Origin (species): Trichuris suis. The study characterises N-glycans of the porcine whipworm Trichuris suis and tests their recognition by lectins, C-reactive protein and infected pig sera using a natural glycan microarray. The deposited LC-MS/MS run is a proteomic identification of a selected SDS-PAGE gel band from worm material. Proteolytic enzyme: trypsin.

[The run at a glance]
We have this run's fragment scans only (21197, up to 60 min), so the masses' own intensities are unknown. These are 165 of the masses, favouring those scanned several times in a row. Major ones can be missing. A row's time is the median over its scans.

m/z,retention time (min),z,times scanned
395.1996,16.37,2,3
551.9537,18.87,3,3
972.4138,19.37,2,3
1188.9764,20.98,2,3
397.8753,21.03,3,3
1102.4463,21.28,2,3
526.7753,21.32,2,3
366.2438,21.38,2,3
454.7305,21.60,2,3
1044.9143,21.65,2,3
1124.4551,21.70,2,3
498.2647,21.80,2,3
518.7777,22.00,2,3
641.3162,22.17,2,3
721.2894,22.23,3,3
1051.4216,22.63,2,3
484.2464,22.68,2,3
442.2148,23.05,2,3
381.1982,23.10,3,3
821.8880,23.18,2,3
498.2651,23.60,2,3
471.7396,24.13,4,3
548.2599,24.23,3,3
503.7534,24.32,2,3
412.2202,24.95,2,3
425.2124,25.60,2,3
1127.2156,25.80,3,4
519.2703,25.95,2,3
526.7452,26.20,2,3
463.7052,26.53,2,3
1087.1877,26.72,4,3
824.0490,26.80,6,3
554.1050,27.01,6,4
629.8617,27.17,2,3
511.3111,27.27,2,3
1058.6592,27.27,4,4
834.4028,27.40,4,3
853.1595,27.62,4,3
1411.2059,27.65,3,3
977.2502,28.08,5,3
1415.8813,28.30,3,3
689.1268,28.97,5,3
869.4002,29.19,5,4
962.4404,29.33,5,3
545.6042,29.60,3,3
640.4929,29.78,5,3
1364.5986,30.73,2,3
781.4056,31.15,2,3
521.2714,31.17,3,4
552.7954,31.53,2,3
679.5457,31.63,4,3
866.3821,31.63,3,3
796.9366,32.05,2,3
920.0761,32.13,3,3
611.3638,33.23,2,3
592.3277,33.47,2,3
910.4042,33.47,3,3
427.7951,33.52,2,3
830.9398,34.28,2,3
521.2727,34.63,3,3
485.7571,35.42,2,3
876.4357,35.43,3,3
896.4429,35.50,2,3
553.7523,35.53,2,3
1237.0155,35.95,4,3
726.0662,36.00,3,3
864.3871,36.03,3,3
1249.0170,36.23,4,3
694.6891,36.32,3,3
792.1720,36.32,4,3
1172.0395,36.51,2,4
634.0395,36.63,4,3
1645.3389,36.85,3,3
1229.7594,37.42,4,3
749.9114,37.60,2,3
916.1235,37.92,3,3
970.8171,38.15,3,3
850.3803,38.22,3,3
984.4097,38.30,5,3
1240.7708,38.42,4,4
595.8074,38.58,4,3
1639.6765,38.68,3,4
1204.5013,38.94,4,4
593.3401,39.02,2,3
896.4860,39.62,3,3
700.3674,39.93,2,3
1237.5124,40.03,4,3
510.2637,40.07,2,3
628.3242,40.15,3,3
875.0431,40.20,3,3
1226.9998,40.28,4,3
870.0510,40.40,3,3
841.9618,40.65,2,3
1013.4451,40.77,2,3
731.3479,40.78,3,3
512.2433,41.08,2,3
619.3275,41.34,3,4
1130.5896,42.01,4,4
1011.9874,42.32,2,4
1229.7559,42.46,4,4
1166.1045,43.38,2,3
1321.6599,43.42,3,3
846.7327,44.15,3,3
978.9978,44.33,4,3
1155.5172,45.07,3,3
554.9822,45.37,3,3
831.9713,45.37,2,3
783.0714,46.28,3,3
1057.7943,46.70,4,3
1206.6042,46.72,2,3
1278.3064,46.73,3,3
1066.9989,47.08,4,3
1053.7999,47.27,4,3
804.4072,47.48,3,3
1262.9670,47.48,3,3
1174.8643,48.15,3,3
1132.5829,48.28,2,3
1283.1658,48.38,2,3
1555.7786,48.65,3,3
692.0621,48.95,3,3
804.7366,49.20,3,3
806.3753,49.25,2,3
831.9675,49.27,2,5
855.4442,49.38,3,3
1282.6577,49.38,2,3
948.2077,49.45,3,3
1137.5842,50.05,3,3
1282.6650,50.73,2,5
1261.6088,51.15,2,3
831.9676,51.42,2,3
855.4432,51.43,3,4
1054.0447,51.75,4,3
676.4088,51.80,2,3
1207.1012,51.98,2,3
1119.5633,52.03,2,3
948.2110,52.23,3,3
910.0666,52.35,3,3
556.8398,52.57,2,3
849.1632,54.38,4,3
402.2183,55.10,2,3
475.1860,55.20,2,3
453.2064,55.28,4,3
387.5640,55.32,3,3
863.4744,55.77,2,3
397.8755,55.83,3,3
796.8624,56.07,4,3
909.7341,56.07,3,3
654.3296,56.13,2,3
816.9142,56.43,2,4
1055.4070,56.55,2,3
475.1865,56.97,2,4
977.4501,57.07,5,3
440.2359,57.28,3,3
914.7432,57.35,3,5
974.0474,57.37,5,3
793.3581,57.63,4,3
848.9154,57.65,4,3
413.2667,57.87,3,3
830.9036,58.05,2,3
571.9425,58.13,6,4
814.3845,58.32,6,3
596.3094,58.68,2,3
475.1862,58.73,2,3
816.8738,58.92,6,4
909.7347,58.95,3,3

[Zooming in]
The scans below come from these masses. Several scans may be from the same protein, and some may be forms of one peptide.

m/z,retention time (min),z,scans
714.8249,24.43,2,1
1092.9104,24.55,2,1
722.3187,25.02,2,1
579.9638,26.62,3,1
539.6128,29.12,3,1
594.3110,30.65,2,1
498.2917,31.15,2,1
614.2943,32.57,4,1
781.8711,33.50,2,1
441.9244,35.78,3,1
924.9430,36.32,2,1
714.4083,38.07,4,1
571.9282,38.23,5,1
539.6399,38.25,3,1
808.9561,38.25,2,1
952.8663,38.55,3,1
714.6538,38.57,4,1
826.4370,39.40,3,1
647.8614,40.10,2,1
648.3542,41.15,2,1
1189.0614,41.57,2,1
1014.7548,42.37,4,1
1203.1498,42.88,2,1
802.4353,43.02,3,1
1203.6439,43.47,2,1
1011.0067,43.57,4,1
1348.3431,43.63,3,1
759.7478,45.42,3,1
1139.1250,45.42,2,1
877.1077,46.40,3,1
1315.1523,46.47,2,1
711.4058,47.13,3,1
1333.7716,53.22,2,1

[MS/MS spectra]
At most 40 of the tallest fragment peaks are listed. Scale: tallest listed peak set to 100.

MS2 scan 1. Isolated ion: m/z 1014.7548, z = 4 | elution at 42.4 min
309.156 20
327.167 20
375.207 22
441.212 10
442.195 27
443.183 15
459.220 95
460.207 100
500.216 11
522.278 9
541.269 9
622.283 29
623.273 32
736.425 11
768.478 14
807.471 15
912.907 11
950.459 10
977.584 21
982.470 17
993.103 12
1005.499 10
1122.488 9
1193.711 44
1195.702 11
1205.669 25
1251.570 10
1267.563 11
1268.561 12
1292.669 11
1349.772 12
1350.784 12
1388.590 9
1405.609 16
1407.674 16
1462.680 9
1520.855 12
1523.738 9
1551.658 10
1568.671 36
Potential peptides:
* SSLTTETGYMHIQATKPDSIGVAM[+15.9949]IDSPMGLAAYILEK (unlikely)
* SSLTTETGYM[+15.9949]HIQATKPDSIGVAMIDSPMGLAAYILEK (unlikely)
Localization is not certain.
Protein: Epoxide hydrolase (M514_11777, A0A085MVS6), if the peptide is right
Annotated peaks under the best match:
- 1205.669: y(11)
- 977.584: y(9)
- 807.471: y(7)
- 736.425: y(6)
- 1292.669: y(12)

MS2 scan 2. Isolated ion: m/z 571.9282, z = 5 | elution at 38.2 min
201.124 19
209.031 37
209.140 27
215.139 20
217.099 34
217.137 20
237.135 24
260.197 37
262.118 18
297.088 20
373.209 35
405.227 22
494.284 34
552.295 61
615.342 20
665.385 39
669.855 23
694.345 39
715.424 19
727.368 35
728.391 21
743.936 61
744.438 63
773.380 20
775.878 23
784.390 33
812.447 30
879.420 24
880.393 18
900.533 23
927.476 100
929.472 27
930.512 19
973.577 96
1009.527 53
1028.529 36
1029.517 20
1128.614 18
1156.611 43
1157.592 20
Potential peptides:
* ALAQKPDIDGFLVGGASLKPEFIQIVK as its M+1 isotope (possible)
Protein: Triosephosphate isomerase (M513_01417, A0A085NRR9), if the peptide is right
Annotated peaks:
- 973.577: y(8)
- 744.438: y(14)^2+i
- 743.936: y(14)^2
- 1009.527: b(10)
- 1156.611: b(11)
- 715.424: y(13)^2
- 1128.614: a(11)

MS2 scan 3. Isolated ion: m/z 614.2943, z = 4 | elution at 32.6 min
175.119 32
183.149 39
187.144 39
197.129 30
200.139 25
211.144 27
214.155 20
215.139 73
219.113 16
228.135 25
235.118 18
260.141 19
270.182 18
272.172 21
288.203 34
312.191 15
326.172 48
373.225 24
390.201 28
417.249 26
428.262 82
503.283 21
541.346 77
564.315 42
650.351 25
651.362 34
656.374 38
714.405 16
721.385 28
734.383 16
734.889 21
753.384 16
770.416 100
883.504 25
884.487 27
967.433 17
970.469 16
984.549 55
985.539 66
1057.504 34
Potential peptides: none found

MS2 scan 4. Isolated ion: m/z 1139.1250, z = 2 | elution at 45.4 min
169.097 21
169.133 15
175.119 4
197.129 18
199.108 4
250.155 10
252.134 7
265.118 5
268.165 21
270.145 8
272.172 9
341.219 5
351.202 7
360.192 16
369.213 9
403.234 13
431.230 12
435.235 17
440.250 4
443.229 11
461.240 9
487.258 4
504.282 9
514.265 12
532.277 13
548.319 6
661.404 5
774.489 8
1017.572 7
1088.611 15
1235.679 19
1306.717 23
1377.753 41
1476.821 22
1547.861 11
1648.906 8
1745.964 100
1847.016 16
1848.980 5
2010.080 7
Potential peptides:
* APVYTPTAVAAFANELLIYPR (probable)
Protein: Epoxide hydrolase (M514_11777, A0A085MVS6)
Annotated peaks:
- 1745.964: y(16)
- 1377.753: y(12)
- 1306.717: y(11)
- 1476.821: y(13)
- 169.097: b(2)
- 268.165: b(3)
- 1235.679: y(10)
- 197.129: int PV
- 435.235: y(3)
- 1847.016: y(17)
- 360.192: int PVY
- 169.133: int PV-CO
- 1088.611: y(9)
- 403.234: a(4)
- 532.277: b(5)
- 431.230: b(4)
- 514.265: b(5)-H2O
- 1547.861: y(14)
- 250.155: b(3)-H2O
- 504.282: a(5)
- 461.240: int PVYT
- 272.172: y(2)
- 369.213: int PTAV
- 774.489: y(6)
- 1648.906: y(15)
- 270.145: int PTA
- 252.134: int PTA-H2O
- 1017.572: y(8)
- 2010.080: y(18)
- 548.319: y(4)
- 661.404: y(5)
- 265.118: int YT
- 440.250: int PTAVA
- 175.119: y(1)
- 199.108: int TP

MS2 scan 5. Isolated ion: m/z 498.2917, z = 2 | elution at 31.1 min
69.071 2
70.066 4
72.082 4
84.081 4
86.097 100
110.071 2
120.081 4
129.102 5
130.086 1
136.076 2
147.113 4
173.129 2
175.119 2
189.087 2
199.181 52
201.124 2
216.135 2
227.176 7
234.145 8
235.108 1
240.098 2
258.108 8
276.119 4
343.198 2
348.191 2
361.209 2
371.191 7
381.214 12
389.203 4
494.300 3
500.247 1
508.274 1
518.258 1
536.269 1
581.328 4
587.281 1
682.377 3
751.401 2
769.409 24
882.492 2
Potential peptides:
* LISTSLFSK (confident)
Protein: Epoxide hydrolase (M514_11777, A0A085MVS6)
Annotated peaks:
- 86.097: imm. L/I
- 199.181: a(2)
- 769.409: y(7)
- 381.214: y(3)
- 234.145: y(2)
- 258.108: int STS-H2O
- 227.176: b(2)
- 129.102: y(1)-H2O
- 120.081: imm. F
- 581.328: y(5)
- 84.081: imm. K-NH3
- 147.113: y(1)
- 389.203: int ISTS
- 276.119: int STS
- 682.377: y(6)
- 494.300: y(4)
- 201.124: int IS
- 751.401: y(7)-H2O
- 882.492: y(8)
- 173.129: int IS-CO
- 216.135: y(2)-H2O
- 348.191: int SLF
- 189.087: int ST
- 130.086: y(1)-NH3
- 235.108: int FS

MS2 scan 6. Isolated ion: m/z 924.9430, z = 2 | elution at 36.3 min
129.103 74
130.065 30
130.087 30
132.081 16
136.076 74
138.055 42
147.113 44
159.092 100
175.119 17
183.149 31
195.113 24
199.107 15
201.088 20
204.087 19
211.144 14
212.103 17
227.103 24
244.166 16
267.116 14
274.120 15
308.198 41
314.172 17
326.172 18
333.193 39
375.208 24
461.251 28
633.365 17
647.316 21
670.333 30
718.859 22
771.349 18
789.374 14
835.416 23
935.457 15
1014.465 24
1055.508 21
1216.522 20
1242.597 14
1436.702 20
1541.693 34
Potential peptides:
* PPLPEVSDGYFGEGAWK (confident)
Protein: Epoxide hydrolase (M514_11777, A0A085MVS6)
Annotated peaks:
- 159.092: imm. W
- 136.076: imm. Y
- 129.103: y(1)-H2O
- 147.113: y(1)
- 308.198: b(3)
- 333.193: y(2)
- 1541.693: y(14)
- 183.149: int PL-CO
- 130.087: y(1)-NH3
- 461.251: y(4)
- 227.103: int PE
- 1014.465: y(9)
- 195.113: b(2)
- 835.416: b(8)
- 1055.508: b(10)
- 647.316: y(6)
- 1216.522: y(11)
- 326.172: int PEV
- 771.349: y(14)^2
- 633.365: b(6)
- 199.107: int PE-CO
- 211.144: int PL

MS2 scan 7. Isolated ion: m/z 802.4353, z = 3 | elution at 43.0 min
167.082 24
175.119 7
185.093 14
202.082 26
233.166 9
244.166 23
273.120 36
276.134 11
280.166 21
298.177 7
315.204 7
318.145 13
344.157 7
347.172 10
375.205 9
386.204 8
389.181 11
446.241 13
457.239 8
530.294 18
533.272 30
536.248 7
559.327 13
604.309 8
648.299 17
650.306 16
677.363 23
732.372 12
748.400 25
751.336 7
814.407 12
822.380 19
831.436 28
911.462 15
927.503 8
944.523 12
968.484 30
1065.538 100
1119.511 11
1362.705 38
Potential peptides:
* SNAIAFQVIVPSLPGYAFSQAPK (confident)
Protein: Epoxide hydrolase (M514_11777, A0A085MVS6)
Annotated peaks:
- 1065.538: y(10)
- 1362.705: y(13)
- 273.120: b(3)
- 533.272: y(10)^2
- 968.484: y(9)
- 831.436: b(8)
- 202.082: b(2)
- 748.400: y(7)
- 167.082: int PS-H2O
- 244.166: y(2)
- 677.363: y(6)
- 530.294: y(5)
- 911.462: y(8)
- 185.093: int PS
- 318.145: int PGY
- 446.241: int AFQV
- 814.407: b(8)-NH3
- 732.372: b(7)
- 944.523: b(9)
- 276.134: int FQ
- 389.181: int PGYA
- 347.172: int AFQ
- 375.205: int FQV
- 386.204: b(4)
- 457.239: b(5)
- 927.503: b(9)-NH3
- 604.309: b(6)
- 536.248: int PGYAF
- 298.177: y(3)-NH3
- 315.204: y(3)

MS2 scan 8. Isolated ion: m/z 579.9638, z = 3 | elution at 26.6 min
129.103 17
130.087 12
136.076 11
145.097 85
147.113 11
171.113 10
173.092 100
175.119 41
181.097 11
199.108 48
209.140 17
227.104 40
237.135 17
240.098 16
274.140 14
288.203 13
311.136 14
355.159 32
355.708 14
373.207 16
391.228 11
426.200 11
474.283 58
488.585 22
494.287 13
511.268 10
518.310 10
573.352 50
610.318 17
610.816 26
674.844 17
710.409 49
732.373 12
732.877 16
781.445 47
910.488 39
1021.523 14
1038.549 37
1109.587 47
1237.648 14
Potential peptides:
* TATPEQAQEAHVWIR as its M+1 isotope (confident)
Protein: Triosephosphate isomerase (M513_01417, A0A085NRR9)
Annotated peaks:
- 173.092: b(2)
- 145.097: a(2)
- 474.283: y(3)
- 573.352: y(4)
- 710.409: y(5)
- 199.108: int TP
- 781.445: y(6)
- 1109.587: y(9)
- 175.119: y(1)
- 227.104: int PE
- 910.488: y(7)
- 1038.549: y(8)
- 355.159: int PEQ
- 610.816: y(10)-NH3^2
- 488.585: y(12)^3
- 610.318: y(10)-H2O^2
- 209.140: int HV-CO
- 237.135: int HV
- 674.844: y(11)-H2O^2
- 732.877: y(12)^2+i
- 1237.648: y(10)
- 355.708: y(5)^2
- 274.140: b(3)
- 1021.523: y(8)-NH3
- 288.203: y(2)
- 732.373: y(12)^2
- 181.097: int TP-H2O
- 426.200: int PEQA
- 391.228: y(6)^2
- 511.268: y(8)-NH3^2
- 171.113: int TP-CO

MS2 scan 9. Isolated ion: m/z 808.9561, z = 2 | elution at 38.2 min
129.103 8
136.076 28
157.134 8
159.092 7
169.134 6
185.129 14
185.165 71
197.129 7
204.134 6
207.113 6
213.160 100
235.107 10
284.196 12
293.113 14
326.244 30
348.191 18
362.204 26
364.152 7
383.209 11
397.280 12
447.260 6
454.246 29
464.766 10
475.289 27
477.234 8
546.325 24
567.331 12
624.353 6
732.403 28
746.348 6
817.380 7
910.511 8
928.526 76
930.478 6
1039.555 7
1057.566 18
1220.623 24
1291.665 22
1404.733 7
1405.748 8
Potential peptides:
* IVIAYEPVWAIGTGK (confident)
Protein: Triosephosphate isomerase (M513_01417, A0A085NRR9)
Annotated peaks:
- 213.160: b(2)
- 928.526: y(9)
- 185.165: a(2)
- 326.244: b(3)
- 454.246: int PVWA
- 136.076: imm. Y
- 732.403: y(7)
- 475.289: y(5)
- 362.204: y(4)
- 546.325: y(6)
- 1220.623: y(11)
- 1291.665: y(12)
- 1057.566: y(10)
- 348.191: int IAY
- 185.129: int IA
- 293.113: int YE
- 284.196: int VIA
- 397.280: b(4)
- 567.331: int PVWAI
- 383.209: int PVW
- 464.766: y(9)^2
- 235.107: int AY
- 157.134: int IA-CO
- 910.511: y(9)-H2O
- 477.234: int IAYE
- 129.103: y(1)-H2O
- 197.129: int PV
- 159.092: imm. W
- 1039.555: y(10)-H2O
- 364.152: int AYE
- 204.134: y(2)
- 447.260: int VIAY
- 169.134: int PV-CO
- 624.353: int PVWAIG
- 207.113: int AY-CO

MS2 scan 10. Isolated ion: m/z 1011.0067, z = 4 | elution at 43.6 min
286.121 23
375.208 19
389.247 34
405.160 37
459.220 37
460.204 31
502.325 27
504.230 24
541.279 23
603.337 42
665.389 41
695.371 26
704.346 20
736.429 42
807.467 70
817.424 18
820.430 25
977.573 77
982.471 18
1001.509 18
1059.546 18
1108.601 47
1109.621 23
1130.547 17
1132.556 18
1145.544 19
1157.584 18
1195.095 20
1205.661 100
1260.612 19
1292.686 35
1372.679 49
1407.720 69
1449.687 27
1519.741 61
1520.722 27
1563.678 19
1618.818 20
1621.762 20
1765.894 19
Potential peptides:
* SSLTTETGYMHIQATKPDSIGVAMIDSPMGLAAYILEK as its M+1 isotope (probable)
Protein: Epoxide hydrolase (M514_11777, A0A085MVS6)
Annotated peaks:
- 1205.661: y(11)
- 977.573: y(9)
- 807.467: y(7)
- 1407.720: y(13)
- 1108.601: y(10)
- 736.429: y(6)
- 603.337: y(11)^2
- 665.389: y(5)
- 1292.686: y(12)
- 389.247: y(3)
- 1449.687: b(13)
- 502.325: y(4)
- 1520.722: b(14)
- 695.371: y(13)-H2O^2
- 286.121: int PMG
- 1195.095: b(23)^2
- 1621.762: b(15)
- 1260.612: b(24)^2
- 817.424: y(15)-H2O^2

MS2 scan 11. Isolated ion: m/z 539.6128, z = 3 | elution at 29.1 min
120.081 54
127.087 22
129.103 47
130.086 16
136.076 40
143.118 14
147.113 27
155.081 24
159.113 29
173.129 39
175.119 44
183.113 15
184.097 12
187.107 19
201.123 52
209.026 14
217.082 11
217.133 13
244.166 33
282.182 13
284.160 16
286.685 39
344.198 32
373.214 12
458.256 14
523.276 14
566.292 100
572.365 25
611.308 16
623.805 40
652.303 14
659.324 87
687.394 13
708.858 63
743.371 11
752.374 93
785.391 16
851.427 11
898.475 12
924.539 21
Potential peptides:
* ISVADSELDDLRQR (confident)
Protein: Epoxide hydrolase (M514_11777, A0A085MVS6)
Annotated peaks:
- 566.292: y(9)^2
- 752.374: y(13)^2
- 659.324: y(11)^2
- 708.858: y(12)^2
- 201.123: b(2)
- 175.119: y(1)
- 623.805: y(10)^2
- 173.129: a(2)
- 286.685: y(4)^2
- 344.198: y(5)^2
- 159.113: int SV-CO
- 572.365: y(4)
- 187.107: int SV
- 785.391: y(6)-NH3
- 183.113: b(2)-H2O
- 458.256: y(7)^2
- 282.182: b(3)-H2O
- 687.394: y(5)
- 898.475: y(7)-NH3
- 217.082: int SE
- 743.371: y(13)-H2O^2

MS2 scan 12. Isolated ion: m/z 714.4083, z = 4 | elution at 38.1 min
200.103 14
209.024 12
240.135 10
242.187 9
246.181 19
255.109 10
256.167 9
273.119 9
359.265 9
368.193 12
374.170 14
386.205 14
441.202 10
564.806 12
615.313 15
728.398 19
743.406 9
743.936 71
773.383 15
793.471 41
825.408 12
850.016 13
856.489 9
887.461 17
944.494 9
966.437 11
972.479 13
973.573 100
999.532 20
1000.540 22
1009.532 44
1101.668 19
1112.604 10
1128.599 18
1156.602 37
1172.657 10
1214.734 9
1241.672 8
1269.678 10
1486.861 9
Potential peptides:
* ALAQKPDIDGFLVGGASLKPEFIQIVK (probable)
Protein: Triosephosphate isomerase (M513_01417, A0A085NRR9)
Annotated peaks:
- 973.573: y(8)
- 743.936: y(14)^2
- 1009.532: b(10)
- 793.471: y(15)^2
- 1156.602: b(11)
- 728.398: int PEFIQI
- 246.181: y(2)
- 1101.668: y(9)
- 1128.599: a(11)
- 615.313: int PEFIQ
- 200.103: int AQ
- 374.170: int PEF
- 850.016: y(16)^2
- 1269.678: b(12)
- 242.187: int LK
- 359.265: y(3)
- 1486.861: y(14)
- 273.119: int GGAS
- 256.167: b(3)

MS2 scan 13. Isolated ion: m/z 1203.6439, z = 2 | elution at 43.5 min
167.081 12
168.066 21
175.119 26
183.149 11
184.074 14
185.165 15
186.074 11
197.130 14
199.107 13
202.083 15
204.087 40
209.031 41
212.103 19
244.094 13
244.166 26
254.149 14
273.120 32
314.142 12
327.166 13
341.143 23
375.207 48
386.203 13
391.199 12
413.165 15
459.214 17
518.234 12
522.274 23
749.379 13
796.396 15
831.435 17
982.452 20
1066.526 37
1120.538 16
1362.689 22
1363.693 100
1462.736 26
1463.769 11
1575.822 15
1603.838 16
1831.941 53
Compared with scan 7, this peptide measures about 0.99 Da heavier. Shared peaks include scan 7's b(2), b(3), b(4), b(8) and y(2). Shifted by that mass: scan 7's y(7) to 749.379, y(10) to 1066.526, y(13) to 1363.693.
Potential peptides:
* SNAIAFQVIVPSLPGYAFSQ[+0.9840]APK (probable)
Protein: Epoxide hydrolase (M514_11777, A0A085MVS6)
Annotated peaks:
- 1363.693: y(13)
- 1066.526: y(10)
- 273.120: b(3)
- 244.166: y(2)
- 1462.736: y(14)
- 831.435: b(8)
- 1575.822: y(15)
- 202.083: b(2)
- 184.074: b(2)-H2O
- 749.379: y(7)
- 386.203: b(4)

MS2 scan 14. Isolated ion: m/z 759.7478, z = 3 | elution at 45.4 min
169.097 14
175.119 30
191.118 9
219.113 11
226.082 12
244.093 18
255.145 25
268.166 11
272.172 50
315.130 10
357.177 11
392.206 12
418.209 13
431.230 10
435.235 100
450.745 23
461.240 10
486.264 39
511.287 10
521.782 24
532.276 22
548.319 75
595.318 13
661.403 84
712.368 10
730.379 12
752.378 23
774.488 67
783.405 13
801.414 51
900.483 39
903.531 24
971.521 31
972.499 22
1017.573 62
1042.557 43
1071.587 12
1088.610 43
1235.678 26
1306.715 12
Same neutral mass as scan 4, at another charge and at about the same time. Recurring here: scan 4's y(3), y(4), y(5), y(6), y(8), y(9), y(10) and y(11).
Potential peptides:
* APVYTPTAVAAFANELLIYPR (confident)
Protein: Epoxide hydrolase (M514_11777, A0A085MVS6)
Annotated peaks:
- 435.235: y(3)
- 661.403: y(5)
- 548.319: y(4)
- 774.488: y(6)
- 1017.573: y(8)
- 801.414: b(8)
- 272.172: y(2)
- 1042.557: b(11)
- 1088.610: y(9)
- 900.483: b(9)
- 971.521: b(10)
- 175.119: y(1)
- 1235.678: y(10)
- 255.145: y(2)-NH3
- 903.531: y(7)
- 532.276: b(5)
- 244.093: int NE
- 169.097: b(2)
- 418.209: y(3)-NH3
- 783.405: b(8)-H2O
- 1306.715: y(11)
- 226.082: int NE-H2O
- 1071.587: y(9)-NH3
- 730.379: b(7)
- 268.166: b(3)
- 219.113: int AF
- 357.177: int NEL
- 712.368: b(7)-H2O
- 511.287: int PTAVAA
- 315.130: int ANE
- 461.240: int PVYT
- 431.230: b(4)
- 191.118: int AF-CO

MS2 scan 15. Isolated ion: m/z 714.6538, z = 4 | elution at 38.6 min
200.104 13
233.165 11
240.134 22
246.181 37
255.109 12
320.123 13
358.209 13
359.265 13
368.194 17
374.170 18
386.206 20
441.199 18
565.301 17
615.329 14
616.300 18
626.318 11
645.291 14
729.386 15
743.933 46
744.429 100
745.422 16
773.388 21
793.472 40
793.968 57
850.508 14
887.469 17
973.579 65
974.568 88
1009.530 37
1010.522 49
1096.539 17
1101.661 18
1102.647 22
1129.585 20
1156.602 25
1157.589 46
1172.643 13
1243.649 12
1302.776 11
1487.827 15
Against scan 12, this peptide measures about 0.98 Da heavier. Shared peaks include that scan's b(10), b(11), y(2) and y(3). Shifted by that mass, divided by the ion's charge: scan 12's y(8) to 974.568, y(9) to 1102.647, y(14) to 1487.827, y(14)^2 to 744.429, y(15)^2 to 793.968.
Potential peptides:
* ALAQKPDIDGFLVGGASLKPEFIQ[+0.9840]IVK (likely)
Protein: Triosephosphate isomerase (M513_01417, A0A085NRR9), if the peptide is right
Annotated peaks:
- 744.429: y(14)^2
- 974.568: y(8)
- 793.968: y(15)^2
- 246.181: y(2)
- 1009.530: b(10)
- 1156.602: b(11)
- 1102.647: y(9)
- 441.199: int PDID
- 616.300: int PEFIQ[+0.9840]
- 374.170: int PEF
- 729.386: int PEFIQ[+0.9840]I
- 1487.827: y(14)
- 850.508: y(16)^2
- 645.291: int PDIDGF
- 1172.643: y(22)^2
- 200.104: int AQ
- 320.123: int DGF
- 359.265: y(3)
- 1302.776: y(11)

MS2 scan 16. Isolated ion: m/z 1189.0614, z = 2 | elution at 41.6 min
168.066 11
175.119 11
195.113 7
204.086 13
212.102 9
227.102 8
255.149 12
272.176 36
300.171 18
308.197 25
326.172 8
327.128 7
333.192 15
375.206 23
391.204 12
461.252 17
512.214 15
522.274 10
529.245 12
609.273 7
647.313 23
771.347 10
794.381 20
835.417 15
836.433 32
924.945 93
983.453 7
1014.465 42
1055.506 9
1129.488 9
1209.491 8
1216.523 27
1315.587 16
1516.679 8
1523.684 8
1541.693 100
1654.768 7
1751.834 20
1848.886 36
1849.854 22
Against scan 6, this peptide measures about 528.24 Da heavier. Recurring here: scan 6's y(2), y(4), y(6), y(9), y(11), y(14) and y(14)^2. Moved by the same mass: that scan's b(3) to 836.433 (b(7) here).
Potential peptides:
* WLNDPPLPEVSDGYFGEGAWK (confident)
Protein: Epoxide hydrolase (M514_11777, A0A085MVS6)
Annotated peaks:
- 1541.693: y(14)
- 924.945: y(17)^2
- 1014.465: y(9)
- 1848.886: y(17)
- 272.176: a(2)
- 836.433: b(7)
- 1216.523: y(11)
- 308.197: int PPL
- 647.313: y(6)
- 1751.834: y(16)
- 794.381: y(7)
- 300.171: b(2)
- 461.252: y(4)
- 1315.587: y(12)
- 512.214: b(4)-NH3
- 333.192: y(2)
- 529.245: b(4)
- 771.347: y(14)^2
- 1129.488: y(10)
- 227.102: int PE
- 326.172: int PEV
- 1523.684: y(14)-H2O
- 327.128: int NDP
- 1654.768: y(15)
- 609.273: b(5)-NH3
- 195.113: int PP

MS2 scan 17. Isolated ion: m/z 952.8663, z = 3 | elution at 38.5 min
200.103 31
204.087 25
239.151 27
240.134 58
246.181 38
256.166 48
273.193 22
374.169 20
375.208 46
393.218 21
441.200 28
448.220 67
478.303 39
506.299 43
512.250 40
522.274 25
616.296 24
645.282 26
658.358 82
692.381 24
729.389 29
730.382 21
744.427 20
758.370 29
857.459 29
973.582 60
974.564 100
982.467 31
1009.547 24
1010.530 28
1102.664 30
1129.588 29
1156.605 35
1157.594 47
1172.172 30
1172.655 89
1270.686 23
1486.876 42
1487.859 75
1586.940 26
Potential peptides:
* ALAQKPDIDGFLVGGASLKPEFIQ[+0.9840]IVK as its M+1 isotope (probable)
Protein: Triosephosphate isomerase (M513_01417, A0A085NRR9)
Annotated peaks:
- 974.564: y(8)
- 1172.655: y(22)^2
- 1487.859: y(14)
- 256.166: b(3)
- 246.181: y(2)
- 1156.605: b(11)
- 1102.664: y(9)
- 729.389: int PEFIQ[+0.9840]I
- 441.200: int PDID
- 1586.940: y(15)
- 1009.547: b(10)
- 744.427: y(14)^2

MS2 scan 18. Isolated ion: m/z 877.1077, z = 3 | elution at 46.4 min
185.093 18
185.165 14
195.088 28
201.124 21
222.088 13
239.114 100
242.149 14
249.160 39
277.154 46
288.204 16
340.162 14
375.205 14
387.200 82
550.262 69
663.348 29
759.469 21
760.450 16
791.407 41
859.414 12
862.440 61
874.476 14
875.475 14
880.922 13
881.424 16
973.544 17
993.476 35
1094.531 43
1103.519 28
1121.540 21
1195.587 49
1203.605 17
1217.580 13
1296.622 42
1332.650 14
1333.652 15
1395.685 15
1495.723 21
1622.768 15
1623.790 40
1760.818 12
Potential peptides:
* YILQGTDWGSIVTTTMAQLYPDR (confident)
Protein: Epoxide hydrolase (M514_11777, A0A085MVS6)
Annotated peaks:
- 387.200: y(3)
- 550.262: y(4)
- 862.440: y(7)
- 1195.587: y(10)
- 277.154: b(2)
- 1094.531: y(9)
- 1296.622: y(11)
- 791.407: b(7)
- 249.160: a(2)
- 993.476: y(8)
- 663.348: y(5)
- 1103.519: b(10)-H2O
- 201.124: int SI
- 1121.540: b(10)
- 1395.685: y(12)
- 242.149: int LQ
- 1217.580: b(11)-NH3

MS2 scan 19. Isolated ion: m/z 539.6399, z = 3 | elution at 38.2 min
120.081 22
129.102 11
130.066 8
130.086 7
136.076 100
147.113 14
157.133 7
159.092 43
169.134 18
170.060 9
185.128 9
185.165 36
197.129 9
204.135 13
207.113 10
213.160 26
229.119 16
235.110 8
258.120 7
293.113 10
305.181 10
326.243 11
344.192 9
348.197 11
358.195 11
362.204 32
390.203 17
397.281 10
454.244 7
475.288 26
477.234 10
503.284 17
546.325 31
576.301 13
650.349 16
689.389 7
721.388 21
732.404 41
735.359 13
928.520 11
Same neutral mass as scan 9, at another charge and at about the same time. Shared peaks include scan 9's b(3), b(4), y(2), y(4), y(5), y(6), y(7) and y(9).
Potential peptides:
* IVIAYEPVWAIGTGK (confident)
Protein: Triosephosphate isomerase (M513_01417, A0A085NRR9)
Annotated peaks:
- 136.076: imm. Y
- 159.092: imm. W
- 732.404: y(7)
- 185.165: a(2)
- 362.204: y(4)
- 546.325: y(6)
- 213.160: b(2)
- 475.288: y(5)
- 169.134: int PV-CO
- 147.113: y(1)
- 204.135: y(2)
- 129.102: y(1)-H2O
- 326.243: b(3)
- 358.195: y(7)-NH3^2
- 928.520: y(9)
- 477.234: int IAYE
- 305.181: y(3)
- 397.281: b(4)
- 207.113: int AY-CO
- 293.113: int YE
- 185.128: int IA
- 197.129: int PV
- 344.192: y(4)-H2O
- 235.110: int AY
- 454.244: int PVWA
- 689.389: b(6)
- 157.133: int IA-CO
- 130.086: y(1)-NH3
Probably mixed in: LPHLGC[+57.0215]GYAFINEK, 3+, precursor 540.27. Ions: y(4) 503.284, y(5) 650.349, y(6) 721.388, b(7) 735.359

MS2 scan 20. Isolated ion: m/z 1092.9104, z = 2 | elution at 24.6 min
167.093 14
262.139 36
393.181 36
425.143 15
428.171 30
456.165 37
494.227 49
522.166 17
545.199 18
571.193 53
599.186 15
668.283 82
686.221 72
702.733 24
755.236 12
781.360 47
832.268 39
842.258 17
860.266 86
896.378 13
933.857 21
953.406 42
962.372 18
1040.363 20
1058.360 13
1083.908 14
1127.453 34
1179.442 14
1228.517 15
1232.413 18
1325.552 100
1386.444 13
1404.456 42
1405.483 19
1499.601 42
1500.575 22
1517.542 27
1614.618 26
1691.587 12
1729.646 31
Potential peptides: unidentified

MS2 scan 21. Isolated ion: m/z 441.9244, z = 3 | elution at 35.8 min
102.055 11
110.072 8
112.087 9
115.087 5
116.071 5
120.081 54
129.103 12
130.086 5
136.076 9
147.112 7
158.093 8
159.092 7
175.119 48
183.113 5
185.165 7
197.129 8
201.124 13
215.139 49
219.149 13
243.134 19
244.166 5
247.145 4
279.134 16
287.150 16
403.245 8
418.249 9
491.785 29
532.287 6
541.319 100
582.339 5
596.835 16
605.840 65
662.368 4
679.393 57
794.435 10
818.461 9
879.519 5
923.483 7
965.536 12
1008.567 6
Potential peptides:
* LEVFRPFFIR (confident)
Protein: TEP1-F (M513_05953, A0A085M7P7)
Annotated peaks:
- 541.319: y(8)^2
- 605.840: y(9)^2
- 679.393: y(5)
- 120.081: imm. F
- 215.139: a(2)
- 175.119: y(1)
- 491.785: y(7)^2
- 243.134: b(2)
- 596.835: y(9)-H2O^2
- 219.149: int VF-CO
- 965.536: y(7)-NH3
- 102.055: imm. E
- 112.087: imm. R-NH3
- 418.249: y(6)^2
- 818.461: y(6)-NH3
- 403.245: int VFR
- 158.093: y(1)-NH3
- 532.287: int EVFR
- 582.339: y(4)
- 662.368: y(5)-NH3
- 247.145: int VF

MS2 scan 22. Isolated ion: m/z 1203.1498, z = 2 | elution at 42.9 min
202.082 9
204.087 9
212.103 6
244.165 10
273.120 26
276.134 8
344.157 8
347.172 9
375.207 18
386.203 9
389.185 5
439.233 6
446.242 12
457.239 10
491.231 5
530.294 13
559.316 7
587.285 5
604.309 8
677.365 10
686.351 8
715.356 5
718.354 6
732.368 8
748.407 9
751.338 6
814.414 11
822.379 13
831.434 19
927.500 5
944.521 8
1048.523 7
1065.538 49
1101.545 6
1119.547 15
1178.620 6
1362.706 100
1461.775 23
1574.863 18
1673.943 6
Same neutral mass as scan 7, at another charge and at about the same time. Shared peaks include that scan's b(7), b(8), b(9), y(2), y(5), y(6), y(10) and y(13).
Potential peptides:
* SNAIAFQVIVPSLPGYAFSQAPK (confident)
Protein: Epoxide hydrolase (M514_11777, A0A085MVS6)
Annotated peaks:
- 1362.706: y(13)
- 1065.538: y(10)
- 273.120: b(3)
- 1461.775: y(14)
- 831.434: b(8)
- 1574.863: y(15)
- 530.294: y(5)
- 446.242: int AFQV
- 814.414: b(8)-NH3
- 244.165: y(2)
- 677.365: y(6)
- 457.239: b(5)
- 347.172: int AFQ
- 202.082: b(2)
- 386.203: b(4)
- 604.309: b(6)
- 732.368: b(7)
- 276.134: int FQ
- 944.521: b(9)
- 1178.620: y(11)
- 439.233: b(5)-H2O
- 587.285: b(6)-NH3
- 389.185: int PGYA
- 927.500: b(9)-NH3

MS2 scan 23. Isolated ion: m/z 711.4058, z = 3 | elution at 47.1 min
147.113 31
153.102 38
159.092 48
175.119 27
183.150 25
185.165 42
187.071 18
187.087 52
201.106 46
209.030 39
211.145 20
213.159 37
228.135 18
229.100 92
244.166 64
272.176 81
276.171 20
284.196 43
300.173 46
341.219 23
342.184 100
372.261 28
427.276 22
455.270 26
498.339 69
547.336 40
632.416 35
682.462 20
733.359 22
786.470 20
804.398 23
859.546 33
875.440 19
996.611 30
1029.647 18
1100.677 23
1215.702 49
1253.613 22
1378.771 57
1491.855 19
Potential peptides:
* LWPMLLYDAAVNILFKPK (confident)
Protein: Epoxide hydrolase (M514_11777, A0A085MVS6)
Annotated peaks:
- 342.184: int PML
- 272.176: a(2)
- 244.166: y(2)
- 1378.771: y(12)
- 1215.702: y(11)
- 159.092: imm. W
- 300.173: b(2)
- 632.416: y(5)
- 859.546: y(7)
- 147.113: y(1)
- 372.261: y(3)
- 455.270: int PMLL
- 341.219: int NIL
- 1100.677: y(10)
- 733.359: int PMLLYD
- 1491.855: y(13)
- 1029.647: y(9)

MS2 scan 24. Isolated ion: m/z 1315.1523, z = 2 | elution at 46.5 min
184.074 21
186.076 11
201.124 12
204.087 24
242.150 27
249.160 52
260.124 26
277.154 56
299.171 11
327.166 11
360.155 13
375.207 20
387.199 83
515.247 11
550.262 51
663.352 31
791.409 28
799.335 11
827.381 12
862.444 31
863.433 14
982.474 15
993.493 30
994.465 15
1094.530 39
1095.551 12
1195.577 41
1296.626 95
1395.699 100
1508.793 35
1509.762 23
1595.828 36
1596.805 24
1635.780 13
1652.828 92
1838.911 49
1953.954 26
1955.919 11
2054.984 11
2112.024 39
Same neutral mass as scan 18, in a different charge state and at about the same time. Recurring here: that scan's y(4), y(5), y(7), y(8), y(9), y(10), y(11) and y(12).
Potential peptides:
* YILQGTDWGSIVTTTMAQLYPDR (confident)
Protein: Epoxide hydrolase (M514_11777, A0A085MVS6)
Annotated peaks:
- 1395.699: y(12)
- 1296.626: y(11)
- 1652.828: y(15)
- 387.199: y(3)
- 277.154: b(2)
- 249.160: a(2)
- 550.262: y(4)
- 1838.911: b(17)
- 1195.577: y(10)
- 1094.530: y(9)
- 2112.024: y(19)
- 1595.828: y(14)
- 1508.793: y(13)
- 862.444: y(7)
- 663.352: y(5)
- 993.493: y(8)
- 791.409: b(7)
- 242.150: int LQ
- 1953.954: y(17)
- 1635.780: y(15)-NH3
- 201.124: int SI
- 2054.984: y(18)
- 299.171: int LQG

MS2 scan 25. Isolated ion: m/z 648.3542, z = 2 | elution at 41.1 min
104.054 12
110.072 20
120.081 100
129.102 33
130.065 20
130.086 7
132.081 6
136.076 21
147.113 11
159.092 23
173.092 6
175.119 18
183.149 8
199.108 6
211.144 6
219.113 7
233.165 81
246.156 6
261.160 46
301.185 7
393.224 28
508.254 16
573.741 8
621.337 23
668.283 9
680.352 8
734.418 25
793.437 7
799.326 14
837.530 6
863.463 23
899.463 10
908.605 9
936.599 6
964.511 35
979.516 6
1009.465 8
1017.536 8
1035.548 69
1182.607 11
Potential peptides:
* LFATELLN[+0.9840]FAR (confident)
Protein: Epoxide hydrolase (M514_11777, A0A085MVS6)
Annotated peaks:
- 120.081: imm. F
- 233.165: a(2)
- 1035.548: y(9)
- 261.160: b(2)
- 964.511: y(8)
- 393.224: y(3)
- 734.418: y(6)
- 863.463: y(7)
- 621.337: y(5)
- 175.119: y(1)
- 508.254: y(4)
- 1182.607: y(10)
- 1017.536: y(9)-H2O
- 219.113: int FA
- 246.156: y(2)
- 173.092: int AT

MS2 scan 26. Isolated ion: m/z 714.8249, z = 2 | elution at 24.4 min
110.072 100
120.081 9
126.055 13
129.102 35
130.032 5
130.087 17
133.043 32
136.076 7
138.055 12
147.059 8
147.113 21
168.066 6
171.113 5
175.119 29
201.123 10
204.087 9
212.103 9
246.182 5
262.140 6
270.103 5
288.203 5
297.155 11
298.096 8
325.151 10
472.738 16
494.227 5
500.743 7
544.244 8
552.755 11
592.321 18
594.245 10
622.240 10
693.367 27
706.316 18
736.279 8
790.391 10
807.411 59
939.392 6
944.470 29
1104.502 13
Potential peptides:
* [-17.0265]-QNVC[+57.0215]HNTGNFVR (confident)
Protein: Triosephosphate isomerase (M513_01417, A0A085NRR9)
Annotated peaks:
- 110.072: imm. H
- 807.411: y(7)
- 133.043: imm. C(cam)
- 175.119: y(1)
- 944.470: y(8)
- 693.367: y(6)
- 592.321: y(5)
- 706.316: prec-NH3^2
- 472.738: y(8)^2
- 1104.502: y(9)
- 297.155: a(3)
- 552.755: y(9)^2
- 594.245: a(5)
- 790.391: y(7)-NH3
- 325.151: b(3)
- 622.240: b(5)
- 120.081: imm. F
- 736.279: b(6)
- 544.244: y(9)-NH3^2
- 298.096: int C[+57.0215]H
- 270.103: int C[+57.0215]H-CO

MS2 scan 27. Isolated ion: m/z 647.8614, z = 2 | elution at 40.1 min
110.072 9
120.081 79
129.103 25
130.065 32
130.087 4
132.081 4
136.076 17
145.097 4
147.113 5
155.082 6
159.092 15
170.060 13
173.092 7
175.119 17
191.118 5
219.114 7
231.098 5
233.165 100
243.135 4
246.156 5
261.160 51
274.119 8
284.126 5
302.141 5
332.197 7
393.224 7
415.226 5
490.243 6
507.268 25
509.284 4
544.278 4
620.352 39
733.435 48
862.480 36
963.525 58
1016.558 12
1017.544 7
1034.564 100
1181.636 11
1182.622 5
Relative to scan 25, the neutral mass is about 0.99 Da lighter. Recurring here: that scan's b(2), y(1), y(2) and y(3). Shifted by that mass: that scan's y(4) to 507.268, y(5) to 620.352, y(6) to 733.435, y(7) to 862.480, y(8) to 963.525.
Potential peptides:
* LFATELLNFAR (confident)
Protein: Epoxide hydrolase (M514_11777, A0A085MVS6)
Annotated peaks:
- 1034.564: y(9)
- 233.165: a(2)
- 120.081: imm. F
- 963.525: y(8)
- 261.160: b(2)
- 733.435: y(6)
- 620.352: y(5)
- 862.480: y(7)
- 507.268: y(4)
- 175.119: y(1)
- 1016.558: y(9)-H2O
- 1181.636: y(10)
- 219.114: int FA
- 173.092: int AT
- 393.224: y(3)
- 332.197: b(3)
- 1017.544: y(9)-NH3
- 155.082: int AT-H2O
- 490.243: y(4)-NH3
- 246.156: y(2)
- 191.118: int FA-CO
- 231.098: int TE
- 243.135: int EL
- 544.278: b(5)-H2O
- 145.097: int AT-CO

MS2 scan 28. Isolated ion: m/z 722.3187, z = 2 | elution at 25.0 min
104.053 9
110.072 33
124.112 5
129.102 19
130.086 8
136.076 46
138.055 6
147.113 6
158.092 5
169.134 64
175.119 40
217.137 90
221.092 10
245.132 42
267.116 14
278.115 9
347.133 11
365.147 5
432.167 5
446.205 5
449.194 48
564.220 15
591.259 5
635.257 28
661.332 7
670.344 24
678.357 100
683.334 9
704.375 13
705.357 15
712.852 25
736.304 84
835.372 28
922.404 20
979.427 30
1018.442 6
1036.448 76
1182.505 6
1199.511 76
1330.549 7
Potential peptides:
* IMYGGSVTADNC[+57.0215]R (confident)
Protein: Triosephosphate isomerase (M513_01417, A0A085NRR9)
Annotated peaks:
- 217.137: a(2)
- 736.304: y(6)
- 1036.448: y(10)
- 1199.511: y(11)
- 449.194: y(3)
- 136.076: imm. Y
- 245.132: b(2)
- 175.119: y(1)
- 979.427: y(9)
- 835.372: y(7)
- 635.257: y(5)
- 922.404: y(8)
- 564.220: y(4)
- 221.092: int YG
- 278.115: int YGG
- 104.053: imm. M
- 1330.549: y(12)
- 1018.442: y(10)-H2O
- 158.092: y(1)-NH3
- 591.259: b(6)-H2O
- 432.167: y(3)-NH3
- 365.147: int YGGS

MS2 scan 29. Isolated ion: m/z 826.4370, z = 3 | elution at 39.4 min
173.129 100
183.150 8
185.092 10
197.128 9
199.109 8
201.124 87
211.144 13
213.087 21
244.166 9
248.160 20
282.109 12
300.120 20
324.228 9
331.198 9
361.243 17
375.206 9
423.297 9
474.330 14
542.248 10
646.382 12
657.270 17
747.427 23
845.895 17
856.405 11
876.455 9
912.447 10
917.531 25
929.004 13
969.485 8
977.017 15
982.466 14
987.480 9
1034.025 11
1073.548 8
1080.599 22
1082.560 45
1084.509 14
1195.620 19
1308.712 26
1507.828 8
Potential peptides:
* SIIPDSIEDAKLDYGLTGDILTK (confident)
Protein: Epoxide hydrolase (M514_11777, A0A085MVS6)
Annotated peaks:
- 173.129: a(2)
- 201.124: b(2)
- 1082.560: y(20)^2
- 1308.712: y(12)
- 917.531: y(9)
- 747.427: y(7)
- 1080.599: y(10)
- 213.087: int PD
- 300.120: int PDS
- 248.160: y(2)
- 1195.620: y(11)
- 657.270: int PDSIED
- 361.243: y(3)
- 474.330: y(4)
- 211.144: int IP
- 646.382: y(6)
- 282.109: int PDS-H2O
- 1034.025: y(19)^2
- 542.248: int PDSIE
- 185.092: int PD-CO
- 876.455: y(16)^2
- 324.228: int IIP
- 1073.548: y(20)-H2O^2
- 183.150: int IP-CO
- 1507.828: y(14)

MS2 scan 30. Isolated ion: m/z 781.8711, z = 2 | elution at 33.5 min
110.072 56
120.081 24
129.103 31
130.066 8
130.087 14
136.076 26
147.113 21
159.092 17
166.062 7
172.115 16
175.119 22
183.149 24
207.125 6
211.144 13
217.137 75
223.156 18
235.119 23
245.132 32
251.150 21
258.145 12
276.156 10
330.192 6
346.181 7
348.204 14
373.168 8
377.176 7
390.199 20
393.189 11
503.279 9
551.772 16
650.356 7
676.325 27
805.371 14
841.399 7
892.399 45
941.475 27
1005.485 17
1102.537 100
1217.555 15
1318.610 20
Potential peptides:
* MLTDPLSEGLESDR (confident)
Protein: Epoxide hydrolase (M514_11777, A0A085MVS6)
Annotated peaks:
- 1102.537: y(10)
- 217.137: a(2)
- 892.399: y(8)
- 245.132: b(2)
- 676.325: y(6)
- 183.149: int PL-CO
- 175.119: y(1)
- 1318.610: y(12)
- 1005.485: y(9)
- 551.772: y(10)^2
- 1217.555: y(11)
- 805.371: y(7)
- 211.144: int PL
- 377.176: y(3)
- 346.181: b(3)

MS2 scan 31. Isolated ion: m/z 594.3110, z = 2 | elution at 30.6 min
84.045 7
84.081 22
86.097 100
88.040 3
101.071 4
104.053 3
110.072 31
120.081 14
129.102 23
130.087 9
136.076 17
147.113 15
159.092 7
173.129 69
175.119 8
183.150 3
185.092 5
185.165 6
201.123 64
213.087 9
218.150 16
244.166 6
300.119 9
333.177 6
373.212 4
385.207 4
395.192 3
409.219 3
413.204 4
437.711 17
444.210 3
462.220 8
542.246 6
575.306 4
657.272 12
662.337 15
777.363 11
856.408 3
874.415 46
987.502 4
Compared with scan 29, this peptide measures about 1289.68 Da lighter. The peaks in common include that scan's b(2). Moved by the same mass, divided by the ion's charge: scan 29's y(14) to 218.150 (y(2) here), y(20)^2 to 437.711 (y(8)^2 here).
Potential peptides:
* SIIPDSIEDAK (confident)
Protein: Epoxide hydrolase (M514_11777, A0A085MVS6)
Annotated peaks:
- 86.097: imm. L/I
- 173.129: a(2)
- 201.123: b(2)
- 874.415: y(8)
- 129.102: y(1)-H2O
- 84.081: imm. K-NH3
- 437.711: y(8)^2
- 218.150: y(2)
- 662.337: y(6)
- 147.113: y(1)
- 657.272: int PDSIED
- 777.363: y(7)
- 130.087: y(1)-NH3
- 300.119: int PDS
- 213.087: int PD
- 462.220: y(4)
- 84.045: imm. E-H2O
- 333.177: y(3)
- 542.246: int PDSIE
- 185.092: int PD-CO
- 575.306: y(5)
- 413.204: int IPDS
- 987.502: y(9)
- 88.040: imm. D
- 856.408: y(8)-H2O
- 444.210: y(4)-H2O

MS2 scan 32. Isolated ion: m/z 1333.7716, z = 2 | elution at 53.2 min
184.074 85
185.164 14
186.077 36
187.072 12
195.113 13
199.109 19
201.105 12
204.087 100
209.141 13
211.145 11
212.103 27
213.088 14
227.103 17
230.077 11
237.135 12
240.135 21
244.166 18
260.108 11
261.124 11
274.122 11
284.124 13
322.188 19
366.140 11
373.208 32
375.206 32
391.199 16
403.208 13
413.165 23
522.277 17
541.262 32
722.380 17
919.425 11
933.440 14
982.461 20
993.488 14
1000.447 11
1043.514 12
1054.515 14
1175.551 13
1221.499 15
Potential peptides: unassigned

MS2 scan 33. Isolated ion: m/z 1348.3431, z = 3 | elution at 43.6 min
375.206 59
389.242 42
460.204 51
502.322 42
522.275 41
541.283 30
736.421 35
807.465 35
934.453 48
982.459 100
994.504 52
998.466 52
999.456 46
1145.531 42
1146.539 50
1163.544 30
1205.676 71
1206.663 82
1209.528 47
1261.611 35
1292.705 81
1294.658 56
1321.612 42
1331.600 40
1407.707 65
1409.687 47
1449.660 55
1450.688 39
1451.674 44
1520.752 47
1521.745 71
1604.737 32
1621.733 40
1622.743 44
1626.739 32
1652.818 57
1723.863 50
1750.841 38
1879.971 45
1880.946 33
Potential peptides:
* SSLTTETGYMHIQATKPDSIGVAMIDSPMGLAAYILEK as its M+3 isotope (likely)
* SSLTTETGYMHIQ[+0.9840]ATKPDSIGVAMIDSPMGLAAYILEK as its M+2 isotope (unlikely)
The extra dalton could be deamidation or an isotope peak.
Protein: Epoxide hydrolase (M514_11777, A0A085MVS6)
Annotated peaks under the best match:
- 1292.705: y(12)
- 1205.676: y(11)
- 1407.707: y(13)
- 1652.818: b(32)^2
- 1449.660: b(13)
- 1409.687: b(27)-NH3^2
- 1622.743: b(15)+i
- 389.242: y(3)
- 502.322: y(4)
- 1321.612: b(12)
- 1621.733: b(15)
- 736.421: y(6)
- 807.465: y(7)
- 1604.737: b(15)-NH3
- 541.283: int PMGLAA

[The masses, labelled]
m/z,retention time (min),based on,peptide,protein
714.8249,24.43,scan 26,[-17.0265]-QNVC[+57.0215]HNTGNFVR,Triosephosphate isomerase (A0A085NRR9)
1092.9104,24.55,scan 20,unassigned,-
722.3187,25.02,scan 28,IMYGGSVTADNC[+57.0215]R,Triosephosphate isomerase (A0A085NRR9)
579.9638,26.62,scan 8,TATPEQAQEAHVWIR as its M+1 isotope,Triosephosphate isomerase (A0A085NRR9)
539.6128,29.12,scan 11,ISVADSELDDLRQR,Epoxide hydrolase (A0A085MVS6)
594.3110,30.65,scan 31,SIIPDSIEDAK,Epoxide hydrolase (A0A085MVS6)
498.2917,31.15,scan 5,LISTSLFSK,Epoxide hydrolase (A0A085MVS6)
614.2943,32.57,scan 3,unassigned,-
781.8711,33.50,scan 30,MLTDPLSEGLESDR,Epoxide hydrolase (A0A085MVS6)
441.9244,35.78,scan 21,LEVFRPFFIR,TEP1-F (A0A085M7P7)
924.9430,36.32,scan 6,PPLPEVSDGYFGEGAWK,Epoxide hydrolase (A0A085MVS6)
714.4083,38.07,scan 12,ALAQKPDIDGFLVGGASLKPEFIQIVK,Triosephosphate isomerase (A0A085NRR9)
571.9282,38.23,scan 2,ALAQKPDIDGFLVGGASLKPEFIQIVK as its M+1 isotope (uncertain),"Triosephosphate isomerase (A0A085NRR9), if the peptide is right"
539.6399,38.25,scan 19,IVIAYEPVWAIGTGK,Triosephosphate isomerase (A0A085NRR9)
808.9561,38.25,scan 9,IVIAYEPVWAIGTGK,Triosephosphate isomerase (A0A085NRR9)
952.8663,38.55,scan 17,ALAQKPDIDGFLVGGASLKPEFIQ[+0.9840]IVK as its M+1 isotope,Triosephosphate isomerase (A0A085NRR9)
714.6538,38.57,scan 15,ALAQKPDIDGFLVGGASLKPEFIQ[+0.9840]IVK (uncertain),"Triosephosphate isomerase (A0A085NRR9), if the peptide is right"
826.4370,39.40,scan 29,SIIPDSIEDAKLDYGLTGDILTK,Epoxide hydrolase (A0A085MVS6)
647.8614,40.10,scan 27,LFATELLNFAR,Epoxide hydrolase (A0A085MVS6)
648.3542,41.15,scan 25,LFATELLN[+0.9840]FAR,Epoxide hydrolase (A0A085MVS6)
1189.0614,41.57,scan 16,WLNDPPLPEVSDGYFGEGAWK,Epoxide hydrolase (A0A085MVS6)
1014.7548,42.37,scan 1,SSLTTETGYMHIQATKPDSIGVAM[+15.9949]IDSPMGLAAYILEK (only a guess),"Epoxide hydrolase (A0A085MVS6), if the peptide is right"
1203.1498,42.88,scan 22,SNAIAFQVIVPSLPGYAFSQAPK,Epoxide hydrolase (A0A085MVS6)
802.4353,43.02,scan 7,SNAIAFQVIVPSLPGYAFSQAPK,Epoxide hydrolase (A0A085MVS6)
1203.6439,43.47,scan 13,SNAIAFQVIVPSLPGYAFSQ[+0.9840]APK,Epoxide hydrolase (A0A085MVS6)
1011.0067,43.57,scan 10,SSLTTETGYMHIQATKPDSIGVAMIDSPMGLAAYILEK as its M+1 isotope,Epoxide hydrolase (A0A085MVS6)
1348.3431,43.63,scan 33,SSLTTETGYMHIQATKPDSIGVAMIDSPMGLAAYILEK as its M+3 isotope (uncertain),Epoxide hydrolase (A0A085MVS6)
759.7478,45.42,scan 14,APVYTPTAVAAFANELLIYPR,Epoxide hydrolase (A0A085MVS6)
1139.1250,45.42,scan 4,APVYTPTAVAAFANELLIYPR,Epoxide hydrolase (A0A085MVS6)
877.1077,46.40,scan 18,YILQGTDWGSIVTTTMAQLYPDR,Epoxide hydrolase (A0A085MVS6)
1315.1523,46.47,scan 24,YILQGTDWGSIVTTTMAQLYPDR,Epoxide hydrolase (A0A085MVS6)
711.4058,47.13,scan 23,LWPMLLYDAAVNILFKPK,Epoxide hydrolase (A0A085MVS6)
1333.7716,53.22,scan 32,unassigned,-

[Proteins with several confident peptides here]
- Scans 4, 5, 6, 7, 10, 11, 13, 14, 16, 18, 22, 23, 24, 25, 27, 29, 30, 31 and 33: 13 peptides of Epoxide hydrolase (M514_11777, A0A085MVS6). These scans cover residues 26-46, 57-70, 74-96, 166-202, 227-249, 268-285, 293-339, 399-419 and 449-459 of its 461 residues. Scan 1 may belong here too.
- Scans 8, 9, 12, 17, 19, 26 and 28: 5 peptides of Triosephosphate isomerase (M513_01417, A0A085NRR9). These scans cover residues 160-189 and 194-245 of its 248 residues. Scans 2 and 15 may belong here too.